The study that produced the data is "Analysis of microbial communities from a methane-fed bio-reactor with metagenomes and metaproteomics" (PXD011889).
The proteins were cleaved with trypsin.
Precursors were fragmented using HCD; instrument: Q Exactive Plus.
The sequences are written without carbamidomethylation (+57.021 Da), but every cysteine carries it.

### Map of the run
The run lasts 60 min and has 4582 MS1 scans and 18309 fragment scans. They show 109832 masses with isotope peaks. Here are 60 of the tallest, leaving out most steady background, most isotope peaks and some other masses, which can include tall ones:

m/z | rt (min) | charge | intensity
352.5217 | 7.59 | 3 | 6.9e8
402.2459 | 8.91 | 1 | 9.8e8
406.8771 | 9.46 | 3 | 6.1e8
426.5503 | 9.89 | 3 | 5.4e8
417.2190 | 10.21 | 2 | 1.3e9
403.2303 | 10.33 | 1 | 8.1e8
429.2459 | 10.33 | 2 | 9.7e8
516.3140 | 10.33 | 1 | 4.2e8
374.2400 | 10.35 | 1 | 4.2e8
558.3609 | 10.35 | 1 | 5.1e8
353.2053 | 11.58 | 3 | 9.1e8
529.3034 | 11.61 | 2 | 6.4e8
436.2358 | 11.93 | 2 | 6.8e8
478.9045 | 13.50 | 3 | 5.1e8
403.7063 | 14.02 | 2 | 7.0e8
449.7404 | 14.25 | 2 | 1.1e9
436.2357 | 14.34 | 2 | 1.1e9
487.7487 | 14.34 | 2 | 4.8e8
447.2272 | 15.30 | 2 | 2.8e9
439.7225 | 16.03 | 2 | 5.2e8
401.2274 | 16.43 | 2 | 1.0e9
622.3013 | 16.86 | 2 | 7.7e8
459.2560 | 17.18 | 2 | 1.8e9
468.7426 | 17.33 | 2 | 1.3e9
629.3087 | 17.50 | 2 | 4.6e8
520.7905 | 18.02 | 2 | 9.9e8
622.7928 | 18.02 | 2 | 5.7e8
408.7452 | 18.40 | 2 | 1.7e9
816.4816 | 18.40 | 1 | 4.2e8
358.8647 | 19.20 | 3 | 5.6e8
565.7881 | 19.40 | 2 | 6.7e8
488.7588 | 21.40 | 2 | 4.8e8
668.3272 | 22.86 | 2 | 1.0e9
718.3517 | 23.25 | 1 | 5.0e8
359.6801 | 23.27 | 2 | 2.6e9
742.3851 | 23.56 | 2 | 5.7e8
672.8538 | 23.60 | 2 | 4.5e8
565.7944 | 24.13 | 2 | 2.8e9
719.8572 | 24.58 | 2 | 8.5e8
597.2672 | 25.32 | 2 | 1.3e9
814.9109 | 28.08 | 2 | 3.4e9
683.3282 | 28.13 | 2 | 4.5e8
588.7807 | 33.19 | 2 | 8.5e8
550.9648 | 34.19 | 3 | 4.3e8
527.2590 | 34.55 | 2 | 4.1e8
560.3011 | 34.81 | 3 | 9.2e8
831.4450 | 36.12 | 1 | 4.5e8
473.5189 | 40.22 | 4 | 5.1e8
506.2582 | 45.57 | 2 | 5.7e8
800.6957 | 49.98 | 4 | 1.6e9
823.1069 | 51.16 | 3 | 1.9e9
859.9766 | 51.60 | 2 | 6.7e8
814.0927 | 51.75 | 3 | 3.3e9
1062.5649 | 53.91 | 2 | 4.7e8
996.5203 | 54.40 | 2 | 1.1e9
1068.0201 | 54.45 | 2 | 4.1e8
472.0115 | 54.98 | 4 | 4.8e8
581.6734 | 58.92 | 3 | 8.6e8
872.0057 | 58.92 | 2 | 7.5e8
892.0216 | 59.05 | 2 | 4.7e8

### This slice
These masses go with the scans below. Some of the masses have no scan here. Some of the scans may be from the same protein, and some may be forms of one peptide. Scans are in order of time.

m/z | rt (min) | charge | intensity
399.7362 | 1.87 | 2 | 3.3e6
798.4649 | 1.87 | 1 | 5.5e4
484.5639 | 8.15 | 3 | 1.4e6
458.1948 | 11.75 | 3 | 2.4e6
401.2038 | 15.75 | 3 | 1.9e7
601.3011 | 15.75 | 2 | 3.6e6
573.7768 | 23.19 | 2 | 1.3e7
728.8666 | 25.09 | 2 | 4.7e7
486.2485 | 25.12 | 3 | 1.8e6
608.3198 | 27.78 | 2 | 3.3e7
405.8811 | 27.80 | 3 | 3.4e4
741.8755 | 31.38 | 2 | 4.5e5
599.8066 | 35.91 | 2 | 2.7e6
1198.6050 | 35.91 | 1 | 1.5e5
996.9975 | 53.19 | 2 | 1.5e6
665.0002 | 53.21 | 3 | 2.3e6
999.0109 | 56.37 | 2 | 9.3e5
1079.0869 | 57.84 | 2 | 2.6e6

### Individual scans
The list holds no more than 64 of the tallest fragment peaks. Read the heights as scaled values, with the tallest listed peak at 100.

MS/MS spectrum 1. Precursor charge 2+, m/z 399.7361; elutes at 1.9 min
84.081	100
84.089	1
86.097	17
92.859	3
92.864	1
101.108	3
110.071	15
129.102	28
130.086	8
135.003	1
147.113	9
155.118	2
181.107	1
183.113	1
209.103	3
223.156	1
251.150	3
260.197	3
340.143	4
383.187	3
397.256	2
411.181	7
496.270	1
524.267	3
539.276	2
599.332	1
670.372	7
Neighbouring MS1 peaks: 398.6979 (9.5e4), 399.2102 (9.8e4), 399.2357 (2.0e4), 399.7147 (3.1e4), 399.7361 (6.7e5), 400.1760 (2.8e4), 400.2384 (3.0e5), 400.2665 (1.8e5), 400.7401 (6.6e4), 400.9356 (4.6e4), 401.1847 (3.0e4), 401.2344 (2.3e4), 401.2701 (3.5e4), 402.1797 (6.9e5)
Peptide call: KAMAHIK
Estimated probability: 99%
Source protein: Glutamine synthetase (glnA, A0A9W6GT21, Methylocystis echinoides)
Peak annotations: {"y1": 147.113, "y2": 260.197, "y3": 397.256, "y5": 599.332, "y6": 670.372, "b5": 539.276, "y1-18": 129.102, "y1-17": 130.086, "b2-17": 183.113, "a1": 101.108, "int. MAH": 340.143, "int. AMAH": 411.181, "imm. K-17": 84.081, "imm. L/I": 86.097, "imm. H": 110.071}

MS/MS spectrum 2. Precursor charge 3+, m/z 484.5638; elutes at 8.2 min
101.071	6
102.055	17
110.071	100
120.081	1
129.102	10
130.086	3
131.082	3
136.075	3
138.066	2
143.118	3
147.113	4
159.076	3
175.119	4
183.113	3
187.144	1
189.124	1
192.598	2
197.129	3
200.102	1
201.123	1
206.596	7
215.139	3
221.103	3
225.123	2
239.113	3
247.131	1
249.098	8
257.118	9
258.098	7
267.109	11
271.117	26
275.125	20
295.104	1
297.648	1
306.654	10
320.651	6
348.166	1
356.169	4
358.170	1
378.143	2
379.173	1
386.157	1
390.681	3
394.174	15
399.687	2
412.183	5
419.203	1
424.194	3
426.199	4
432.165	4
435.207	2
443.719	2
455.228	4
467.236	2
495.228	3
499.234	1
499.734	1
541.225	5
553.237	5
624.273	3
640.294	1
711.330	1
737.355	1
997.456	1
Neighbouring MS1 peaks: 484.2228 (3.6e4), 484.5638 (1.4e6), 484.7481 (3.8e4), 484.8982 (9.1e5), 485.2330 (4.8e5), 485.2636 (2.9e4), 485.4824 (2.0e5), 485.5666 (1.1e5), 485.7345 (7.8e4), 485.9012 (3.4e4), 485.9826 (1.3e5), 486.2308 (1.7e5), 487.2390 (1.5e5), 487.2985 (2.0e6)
Peptide call: HHHEVASAQHELG
Estimated probability: 99%
Source protein: Glutamine synthetase (glnA, A0A9W6GT21, Methylocystis echinoides)
Peak annotations: {"y2": 189.124, "y4": 455.228, "b2": 275.125, "b2^2+": 138.066, "b3": 412.183, "b3^2+": 206.596, "b4": 541.225, "b4^2+": 271.117, "b5": 640.294, "b5^2+": 320.651, "b6": 711.330, "b6^2+": 356.169, "b7^2+": 399.687, "b8^2+": 435.207, "b9": 997.456, "b9^2+": 499.234, "b2-18": 257.118, "b3-18": 394.174, "b7-18^2+": 390.681, "b8-18^2+": 426.199, "a2": 247.131, "int. AS-28": 131.082, "int. AS": 159.076, "int. AQ": 200.102, "int. HE-28": 239.113, "int. HE-18": 249.098, "int. HE": 267.109, "int. ASAQ": 358.170, "int. SAQH": 424.194, "imm. Q": 101.071, "imm. E": 102.055, "imm. H": 110.071, "b9^2+ isotope": 499.734}

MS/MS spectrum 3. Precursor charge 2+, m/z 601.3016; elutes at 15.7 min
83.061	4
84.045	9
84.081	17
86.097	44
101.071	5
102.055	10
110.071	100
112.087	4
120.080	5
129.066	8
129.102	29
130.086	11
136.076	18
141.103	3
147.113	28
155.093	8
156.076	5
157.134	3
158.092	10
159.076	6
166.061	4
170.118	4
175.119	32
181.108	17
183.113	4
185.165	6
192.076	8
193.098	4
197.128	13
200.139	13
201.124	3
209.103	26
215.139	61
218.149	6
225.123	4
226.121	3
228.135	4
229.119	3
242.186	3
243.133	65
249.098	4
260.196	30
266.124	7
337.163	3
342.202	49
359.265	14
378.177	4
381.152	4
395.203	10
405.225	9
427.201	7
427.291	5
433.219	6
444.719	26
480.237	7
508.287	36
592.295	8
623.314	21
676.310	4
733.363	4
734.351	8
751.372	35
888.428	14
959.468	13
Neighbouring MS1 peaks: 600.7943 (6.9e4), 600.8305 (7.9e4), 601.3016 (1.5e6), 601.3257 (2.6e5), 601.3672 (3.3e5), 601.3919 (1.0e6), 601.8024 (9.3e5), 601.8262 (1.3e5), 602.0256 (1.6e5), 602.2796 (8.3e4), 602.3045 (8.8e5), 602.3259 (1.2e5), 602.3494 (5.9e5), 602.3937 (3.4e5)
Peptide call: EIAHQDIGYR
Estimated probability: 99%
Source protein: Translation initiation factor IF-3 (infC, A0A9W6LS55, Methylocystis echinoides)
Peak annotations: {"y1": 175.119, "y3": 395.203, "y4": 508.287, "y5": 623.314, "y6": 751.372, "y7": 888.428, "y7^2+": 444.719, "y8": 959.468, "y8^2+": 480.237, "b2": 243.133, "y1-17": 158.092, "y3-17": 378.177, "y6-18": 733.363, "y6-17": 734.351, "b2-18": 225.123, "b4-18": 433.219, "b6-18": 676.310, "a1": 102.055, "a2": 215.139, "prec-18^2+": 592.295, "int. AH-28": 181.108, "int. DI-28": 201.124, "int. AH": 209.103, "int. DI": 229.119, "int. HQ": 266.124, "int. AHQ": 337.163, "int. HQD": 381.152, "imm. E-18": 84.045, "imm. L/I": 86.097, "imm. Q": 101.071, "imm. H": 110.071, "imm. R-17": 112.087, "imm. Y": 136.076}

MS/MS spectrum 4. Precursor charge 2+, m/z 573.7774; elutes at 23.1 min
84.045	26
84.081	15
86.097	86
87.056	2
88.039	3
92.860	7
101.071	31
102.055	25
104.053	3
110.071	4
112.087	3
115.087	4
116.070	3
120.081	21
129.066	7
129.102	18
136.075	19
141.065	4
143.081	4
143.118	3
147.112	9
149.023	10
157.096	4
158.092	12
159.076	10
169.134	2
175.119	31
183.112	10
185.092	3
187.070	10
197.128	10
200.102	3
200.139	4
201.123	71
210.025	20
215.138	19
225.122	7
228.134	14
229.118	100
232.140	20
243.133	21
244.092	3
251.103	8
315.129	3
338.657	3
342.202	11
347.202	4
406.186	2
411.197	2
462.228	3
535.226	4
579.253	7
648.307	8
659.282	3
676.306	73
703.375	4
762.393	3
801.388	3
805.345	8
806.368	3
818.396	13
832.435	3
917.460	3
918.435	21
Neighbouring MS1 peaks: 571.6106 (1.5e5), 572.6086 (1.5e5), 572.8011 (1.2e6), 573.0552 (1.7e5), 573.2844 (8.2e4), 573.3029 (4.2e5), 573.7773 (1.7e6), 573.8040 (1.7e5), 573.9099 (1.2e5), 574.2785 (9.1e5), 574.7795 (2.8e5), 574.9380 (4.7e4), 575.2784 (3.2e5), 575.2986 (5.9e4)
Peptide call: VELEPSMEGR
Estimated probability: 98%
Source protein: Translation initiation factor IF-3 (infC, A0A9W6LS55, Methylocystis echinoides)
Peak annotations: {"y1": 175.119, "y2": 232.140, "y5": 579.253, "y6": 676.306, "y6^2+": 338.657, "y7": 805.345, "y8": 918.435, "b2": 229.118, "b3": 342.202, "y1-17": 158.092, "y6-17": 659.282, "a2": 201.123, "int. PS-28": 157.096, "int. EG-28": 159.076, "int. PS": 185.092, "int. EG": 187.070, "int. EL-28": 215.138, "int. EL-18": 225.122, "int. EL": 243.133, "imm. E-18": 84.045, "imm. L/I": 86.097, "imm. E": 102.055, "imm. M": 104.053, "imm. R-17": 112.087}

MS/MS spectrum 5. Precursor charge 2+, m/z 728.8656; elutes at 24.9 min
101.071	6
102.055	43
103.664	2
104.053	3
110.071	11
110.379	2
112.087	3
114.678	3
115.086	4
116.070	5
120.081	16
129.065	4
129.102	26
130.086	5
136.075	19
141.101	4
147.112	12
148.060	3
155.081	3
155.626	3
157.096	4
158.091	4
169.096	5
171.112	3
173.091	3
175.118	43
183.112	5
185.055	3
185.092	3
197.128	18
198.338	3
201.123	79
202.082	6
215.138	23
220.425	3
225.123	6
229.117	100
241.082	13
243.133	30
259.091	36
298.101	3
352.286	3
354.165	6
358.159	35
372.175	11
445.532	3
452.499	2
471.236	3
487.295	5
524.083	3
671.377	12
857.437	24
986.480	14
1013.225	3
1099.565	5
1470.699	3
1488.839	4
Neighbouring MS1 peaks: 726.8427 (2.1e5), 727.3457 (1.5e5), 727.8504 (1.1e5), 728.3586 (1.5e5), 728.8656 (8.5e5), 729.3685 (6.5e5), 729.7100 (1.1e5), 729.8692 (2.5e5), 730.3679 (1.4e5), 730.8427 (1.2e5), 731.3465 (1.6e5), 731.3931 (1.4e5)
Peptide call: VEELEEGPSAQLR
Estimated probability: 99%
Source protein: a variant or close relative of Small ribosomal subunit protein bS6 (rpsF, A0A3G8M8W6, Methylocystis rosea)
Peak annotations: {"y1": 175.118, "y4": 487.295, "y6": 671.377, "y8": 857.437, "y9": 986.480, "y10": 1099.565, "b2": 229.117, "b3": 358.159, "b4": 471.236, "y1-17": 158.091, "a2": 201.123, "int. GP": 155.081, "int. PS-28": 157.096, "int. PS": 185.092, "int. EL-28": 215.138, "int. EL-18": 225.123, "int. EE-18": 241.082, "int. EL": 243.133, "int. EE": 259.091, "int. EEL-18": 354.165, "int. EEL": 372.175, "imm. Q": 101.071, "imm. E": 102.055, "imm. R-17": 112.087}

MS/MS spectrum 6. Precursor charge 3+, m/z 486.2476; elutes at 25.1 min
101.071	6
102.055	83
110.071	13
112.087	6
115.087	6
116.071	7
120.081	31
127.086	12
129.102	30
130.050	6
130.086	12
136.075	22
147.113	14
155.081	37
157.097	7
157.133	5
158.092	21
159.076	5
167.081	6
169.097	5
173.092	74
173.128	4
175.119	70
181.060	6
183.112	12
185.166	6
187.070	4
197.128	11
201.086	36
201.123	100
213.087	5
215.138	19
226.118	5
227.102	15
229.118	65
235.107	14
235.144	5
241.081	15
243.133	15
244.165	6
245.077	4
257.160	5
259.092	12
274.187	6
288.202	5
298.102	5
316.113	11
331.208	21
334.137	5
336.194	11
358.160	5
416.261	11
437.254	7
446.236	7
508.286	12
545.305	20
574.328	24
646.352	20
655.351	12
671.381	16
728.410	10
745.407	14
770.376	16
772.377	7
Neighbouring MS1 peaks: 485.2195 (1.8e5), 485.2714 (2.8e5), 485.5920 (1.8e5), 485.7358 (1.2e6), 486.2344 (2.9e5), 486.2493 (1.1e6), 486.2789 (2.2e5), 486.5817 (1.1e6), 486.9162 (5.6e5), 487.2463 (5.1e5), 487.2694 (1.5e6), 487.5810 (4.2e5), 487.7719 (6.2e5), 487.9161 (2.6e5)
Same neutral mass as scan 5, in a different charge state and at about the same time. Recurring here: scan 5's b2, b3, y1 and y6.
Peptide call: VEELEEGPSAQLR
Estimated probability: 99%
Source protein: a variant or close relative of Small ribosomal subunit protein bS6 (rpsF, A0A3G8M8W6, Methylocystis rosea)
Peak annotations: {"y1": 175.119, "y2": 288.202, "y3": 416.261, "y5": 574.328, "y6": 671.381, "y6^2+": 336.194, "y7": 728.410, "b2": 229.118, "b3": 358.160, "y1-17": 158.092, "a2": 201.123, "int. EEG-18": 298.102, "int. EEG": 316.113, "imm. Q": 101.071, "imm. E": 102.055, "imm. R-17": 112.087}

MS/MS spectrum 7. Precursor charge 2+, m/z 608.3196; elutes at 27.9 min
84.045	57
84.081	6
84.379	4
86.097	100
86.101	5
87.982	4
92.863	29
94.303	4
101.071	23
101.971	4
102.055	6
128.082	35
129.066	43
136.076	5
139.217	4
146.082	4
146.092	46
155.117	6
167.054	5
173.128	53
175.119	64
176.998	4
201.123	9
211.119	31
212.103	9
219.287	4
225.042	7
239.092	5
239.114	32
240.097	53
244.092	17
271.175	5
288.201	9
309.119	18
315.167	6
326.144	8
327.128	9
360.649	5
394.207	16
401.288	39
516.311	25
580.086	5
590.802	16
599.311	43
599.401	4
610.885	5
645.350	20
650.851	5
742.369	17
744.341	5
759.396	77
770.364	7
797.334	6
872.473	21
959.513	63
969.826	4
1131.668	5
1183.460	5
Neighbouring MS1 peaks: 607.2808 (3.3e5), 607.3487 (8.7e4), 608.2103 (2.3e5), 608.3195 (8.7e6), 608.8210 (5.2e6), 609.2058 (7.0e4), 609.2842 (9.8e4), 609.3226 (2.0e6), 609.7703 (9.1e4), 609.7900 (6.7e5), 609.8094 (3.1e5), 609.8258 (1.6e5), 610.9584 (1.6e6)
Peptide call: QQSINEDILR
Estimated probability: 99%
Source protein: Small ribosomal subunit protein bS6 (rpsF, A0A3G8M8W6, Methylocystis rosea)
Peak annotations: {"y1": 175.119, "y2": 288.201, "y3": 401.288, "y4": 516.311, "y5": 645.350, "y6": 759.396, "y7": 872.473, "y8": 959.513, "y2-17": 271.175, "y6-17": 742.369, "b2-18": 239.114, "b2-17": 240.097, "b3-18": 326.144, "b3-17": 327.128, "b7-18": 797.334, "a1": 101.071, "prec-18^2+": 599.311, "int. SI-28": 173.128, "int. SI": 201.123, "int. NE": 244.092, "int. SIN": 315.167, "imm. E-18": 84.045, "imm. L/I": 86.097, "imm. E": 102.055}

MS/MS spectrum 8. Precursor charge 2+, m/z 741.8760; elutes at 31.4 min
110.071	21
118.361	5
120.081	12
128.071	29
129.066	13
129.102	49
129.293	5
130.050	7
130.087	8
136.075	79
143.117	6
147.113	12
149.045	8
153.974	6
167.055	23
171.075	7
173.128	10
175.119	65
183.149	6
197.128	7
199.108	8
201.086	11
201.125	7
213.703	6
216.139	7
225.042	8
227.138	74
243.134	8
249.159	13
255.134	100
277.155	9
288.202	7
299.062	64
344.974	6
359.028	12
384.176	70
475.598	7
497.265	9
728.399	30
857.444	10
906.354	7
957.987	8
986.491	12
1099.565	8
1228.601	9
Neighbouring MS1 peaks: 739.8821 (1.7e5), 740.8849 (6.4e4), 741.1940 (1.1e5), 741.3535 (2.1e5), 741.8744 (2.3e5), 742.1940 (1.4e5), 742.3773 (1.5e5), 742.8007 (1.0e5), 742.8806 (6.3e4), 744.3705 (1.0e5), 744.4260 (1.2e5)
Against scan 6, the neutral mass is about 26.02 Da heavier. Recurring here: that scan's y1, y2 and y7. Shifted by that mass: that scan's b2 to 255.134, b3 to 384.176.
Peptide call: (+26)-VEELEEGPSAQLR
Estimated probability: 85%
Source protein: a variant or close relative of Small ribosomal subunit protein bS6 (rpsF, A0A3G8M8W6, Methylocystis rosea)
Peak annotations: {"y1": 175.119, "y2": 288.202, "y7": 728.399, "y8": 857.444, "y9": 986.491, "y10": 1099.565, "y11": 1228.601, "b2": 255.134, "b3": 384.176, "b4": 497.265, "a2": 227.138, "int. EL": 243.134}

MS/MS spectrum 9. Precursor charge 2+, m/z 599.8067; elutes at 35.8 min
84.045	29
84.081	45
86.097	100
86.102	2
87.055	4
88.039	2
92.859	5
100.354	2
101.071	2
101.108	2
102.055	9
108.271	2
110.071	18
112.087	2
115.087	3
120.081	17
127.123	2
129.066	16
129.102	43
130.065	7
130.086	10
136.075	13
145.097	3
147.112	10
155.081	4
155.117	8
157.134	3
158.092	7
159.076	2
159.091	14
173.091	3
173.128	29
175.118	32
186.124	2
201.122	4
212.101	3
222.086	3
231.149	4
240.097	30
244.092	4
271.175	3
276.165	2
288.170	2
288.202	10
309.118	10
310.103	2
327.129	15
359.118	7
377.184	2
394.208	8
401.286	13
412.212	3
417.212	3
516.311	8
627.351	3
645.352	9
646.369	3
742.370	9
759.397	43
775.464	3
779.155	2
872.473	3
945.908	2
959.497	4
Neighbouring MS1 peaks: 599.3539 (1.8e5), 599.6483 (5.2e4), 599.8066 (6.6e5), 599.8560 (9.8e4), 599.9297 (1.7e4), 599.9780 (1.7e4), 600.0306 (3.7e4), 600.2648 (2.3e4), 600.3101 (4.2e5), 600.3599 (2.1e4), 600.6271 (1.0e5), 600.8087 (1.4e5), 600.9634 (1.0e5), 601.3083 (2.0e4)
Relative to scan 7, the neutral mass is about 17.03 Da lighter. Recurring here: scan 7's y1, y2, y3, y4, y5, y6 and y7.
Peptide call: (pyro)-QQSINEDILR
Estimated probability: 99%
Source protein: Small ribosomal subunit protein bS6 (rpsF, A0A3G8M8W6, Methylocystis rosea)
Peak annotations: {"y1": 175.118, "y2": 288.202, "y3": 401.286, "y4": 516.311, "y5": 645.352, "y6": 759.397, "y7": 872.473, "b2": 240.097, "b3": 327.129, "y1-17": 158.092, "y2-17": 271.175, "y5-18": 627.351, "y6-17": 742.370, "b2-18": 222.086, "b3-18": 309.118, "b3-17": 310.103, "a1": 84.045, "a2": 212.101, "int. SI-28": 173.128, "int. SI": 201.122, "int. NE": 244.092, "int. NED": 359.118, "imm. L/I": 86.097, "imm. N": 87.055, "imm. D": 88.039, "imm. Q": 101.071, "imm. E": 102.055, "imm. R-17": 112.087}

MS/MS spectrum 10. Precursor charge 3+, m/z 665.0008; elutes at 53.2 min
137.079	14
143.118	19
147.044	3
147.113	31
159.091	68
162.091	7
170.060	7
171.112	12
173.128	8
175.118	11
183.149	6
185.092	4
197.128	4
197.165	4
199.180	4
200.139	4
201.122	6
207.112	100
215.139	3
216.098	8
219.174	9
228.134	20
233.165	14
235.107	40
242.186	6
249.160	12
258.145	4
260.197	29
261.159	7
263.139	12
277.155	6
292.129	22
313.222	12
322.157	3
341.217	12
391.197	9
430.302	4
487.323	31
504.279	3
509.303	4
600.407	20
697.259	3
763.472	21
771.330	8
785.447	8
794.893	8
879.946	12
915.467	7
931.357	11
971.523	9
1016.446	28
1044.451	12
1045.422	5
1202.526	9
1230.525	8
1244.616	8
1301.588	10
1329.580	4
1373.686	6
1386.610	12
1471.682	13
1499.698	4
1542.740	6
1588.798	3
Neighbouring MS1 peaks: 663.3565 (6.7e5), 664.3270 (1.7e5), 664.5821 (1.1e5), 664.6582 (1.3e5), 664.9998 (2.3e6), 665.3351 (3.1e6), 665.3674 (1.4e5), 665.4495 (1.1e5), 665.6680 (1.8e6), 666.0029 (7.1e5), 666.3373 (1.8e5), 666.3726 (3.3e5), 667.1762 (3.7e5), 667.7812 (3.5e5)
Peptide call: YAGLSQECLWYIGGIIK with a sodium ion in place of a proton (+21.982 Da); the site is not settled
Estimated probability: 90%
Source protein: Glutamine synthetase (glnA, A0A9W6GT21, Methylocystis echinoides)
Peak annotations: {"y1": 147.113, "y2": 260.197, "y4": 430.302, "y5": 487.323, "y6": 600.407, "y7": 763.472, "y11": 1373.686, "y13^2+": 794.893, "y15^2+": 879.946, "y16^2+": 915.467, "b2": 235.107, "b3": 292.129, "b7": 771.330, "b8": 931.357, "b9": 1044.451, "b10": 1230.525, "y2-18": 242.186, "a2": 207.112, "a9": 1016.446, "a10": 1202.526, "int. GL-28": 143.118, "int. GL": 171.112, "int. LS-28": 173.128, "int. LS": 201.122, "int. SQ": 216.098, "int. IGG": 228.134, "int. YI-28": 249.160, "int. GLS": 258.145, "int. YI": 277.155, "int. IGGI": 341.217, "int. YIGG": 391.197, "imm. W": 159.091}

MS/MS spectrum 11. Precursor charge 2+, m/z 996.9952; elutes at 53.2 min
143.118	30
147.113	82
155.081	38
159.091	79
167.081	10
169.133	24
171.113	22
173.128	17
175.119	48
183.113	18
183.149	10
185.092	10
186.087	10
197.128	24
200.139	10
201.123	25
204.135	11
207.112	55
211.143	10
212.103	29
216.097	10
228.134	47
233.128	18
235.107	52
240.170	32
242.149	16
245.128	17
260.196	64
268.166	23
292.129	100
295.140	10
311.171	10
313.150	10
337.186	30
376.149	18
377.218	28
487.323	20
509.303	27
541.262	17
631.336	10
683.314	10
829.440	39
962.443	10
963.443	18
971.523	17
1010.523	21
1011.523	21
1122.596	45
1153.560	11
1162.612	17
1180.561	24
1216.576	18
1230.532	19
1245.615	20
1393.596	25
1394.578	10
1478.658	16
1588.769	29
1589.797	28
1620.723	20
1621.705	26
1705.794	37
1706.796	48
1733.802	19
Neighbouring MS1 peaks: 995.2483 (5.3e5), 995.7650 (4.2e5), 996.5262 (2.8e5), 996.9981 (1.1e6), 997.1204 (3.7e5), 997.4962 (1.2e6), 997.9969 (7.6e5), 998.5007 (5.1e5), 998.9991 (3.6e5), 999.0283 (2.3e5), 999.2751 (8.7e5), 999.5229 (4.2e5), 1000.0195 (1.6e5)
Same neutral mass as scan 10, at another charge and at about the same time. The peaks in common include scan 10's b2, b3, b10, y1, y2 and y5.
Peptide call: YAGLSQECLWYIGGIIK plus a sodium ion in place of a proton (+21.982 Da), site not determined
Estimated probability: 90%
Source protein: Glutamine synthetase (glnA, A0A9W6GT21, Methylocystis echinoides)
Peak annotations: {"y1": 147.113, "y2": 260.196, "y5": 487.323, "y13": 1588.769, "b2": 235.107, "b3": 292.129, "b10": 1230.532, "b11": 1393.596, "b14": 1620.723, "b15": 1733.802, "a2": 207.112, "a15": 1705.794, "int. IGG": 228.134, "int. AGL": 242.149, "imm. W": 159.091, "a15 isotope": 1706.796}

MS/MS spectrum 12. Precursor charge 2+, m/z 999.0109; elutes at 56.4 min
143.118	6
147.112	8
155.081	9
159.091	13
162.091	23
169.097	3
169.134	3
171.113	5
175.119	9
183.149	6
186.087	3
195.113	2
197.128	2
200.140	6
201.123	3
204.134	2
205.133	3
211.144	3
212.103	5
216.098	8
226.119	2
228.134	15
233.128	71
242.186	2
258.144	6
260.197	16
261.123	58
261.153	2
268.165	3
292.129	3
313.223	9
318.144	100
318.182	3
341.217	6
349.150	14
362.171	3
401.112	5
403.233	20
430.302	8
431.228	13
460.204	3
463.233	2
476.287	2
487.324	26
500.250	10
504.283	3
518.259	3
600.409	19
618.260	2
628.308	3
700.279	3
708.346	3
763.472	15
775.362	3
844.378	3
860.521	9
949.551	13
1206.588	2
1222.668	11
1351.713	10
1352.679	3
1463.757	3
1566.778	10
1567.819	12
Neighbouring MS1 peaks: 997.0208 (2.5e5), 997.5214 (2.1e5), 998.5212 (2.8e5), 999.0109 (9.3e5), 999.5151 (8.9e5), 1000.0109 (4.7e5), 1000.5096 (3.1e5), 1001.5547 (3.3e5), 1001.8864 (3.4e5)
Compared with scan 10, the neutral mass is about 4.03 Da heavier. Recurring here: scan 10's y1, y2, y4, y5, y6 and y7. Shifted by that mass: scan 10's b7 to 775.362.
Peptide call: (+26)-YAGLSQECLWYIGGIIK
Estimated probability: 90%
Source protein: Glutamine synthetase (glnA, A0A9W6GT21, Methylocystis echinoides)
Peak annotations: {"y1": 147.112, "y2": 260.197, "y4": 430.302, "y5": 487.324, "y6": 600.409, "y7": 763.472, "y8": 949.551, "y10": 1222.668, "y11": 1351.713, "b2": 261.123, "b3": 318.144, "b4": 431.228, "b5": 518.259, "b7": 775.362, "y2-18": 242.186, "b5-18": 500.250, "b6-18": 628.308, "a1": 162.091, "a2": 233.128, "a4": 403.233, "int. GL-28": 143.118, "int. GL": 171.113, "int. LS": 201.123, "int. SQ": 216.098, "int. IGG": 228.134, "int. GLS": 258.144, "int. IGGI": 341.217, "int. CLW": 460.204, "int. LWY": 463.233, "imm. W": 159.091}

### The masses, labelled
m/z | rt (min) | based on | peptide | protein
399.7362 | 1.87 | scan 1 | KAMAHIK | glnA
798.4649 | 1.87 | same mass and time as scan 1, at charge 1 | KAMAHIK | glnA
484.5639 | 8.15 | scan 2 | HHHEVASAQHELG | glnA
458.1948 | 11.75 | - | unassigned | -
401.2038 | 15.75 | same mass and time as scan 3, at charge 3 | EIAHQDIGYR | infC
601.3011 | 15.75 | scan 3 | EIAHQDIGYR | infC
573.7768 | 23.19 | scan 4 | VELEPSMEGR | infC
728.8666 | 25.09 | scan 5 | VEELEEGPSAQLR | a variant or close relative of rpsF
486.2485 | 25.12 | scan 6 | VEELEEGPSAQLR | a variant or close relative of rpsF
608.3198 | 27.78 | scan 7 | QQSINEDILR | rpsF
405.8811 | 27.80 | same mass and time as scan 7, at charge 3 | QQSINEDILR | rpsF
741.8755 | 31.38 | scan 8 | (+26)-VEELEEGPSAQLR | a variant or close relative of rpsF
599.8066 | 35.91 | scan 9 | (pyro)-QQSINEDILR | rpsF
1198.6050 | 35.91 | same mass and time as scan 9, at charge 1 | (pyro)-QQSINEDILR | rpsF
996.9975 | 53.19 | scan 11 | YAGLSQECLWYIGGIIK and a sodium ion in place of a proton (+21.982 Da), position not fixed by the fragments | glnA
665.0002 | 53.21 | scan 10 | YAGLSQECLWYIGGIIK and a sodium ion in place of a proton (+21.982 Da), position not fixed by the fragments | glnA
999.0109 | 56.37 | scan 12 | (+26)-YAGLSQECLWYIGGIIK | glnA
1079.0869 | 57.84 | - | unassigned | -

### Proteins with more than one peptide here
- Scans 1, 2, 10, 11 and 12: 3 peptides of Glutamine synthetase (glnA, A0A9W6GT21, Methylocystis echinoides). These scans cover residues 140-146, 239-251 and 316-332 of its 497 residues.
- Scans 3 and 4: 2 peptides of Translation initiation factor IF-3 (infC, A0A9W6LS55, Methylocystis echinoides). These scans cover residues 133-142 and 157-166 of its 175 residues.
- Scans 5, 6, 7, 8 and 9: 2 peptides of Small ribosomal subunit protein bS6 (rpsF, A0A3G8M8W6, Methylocystis rosea) or of its close relatives.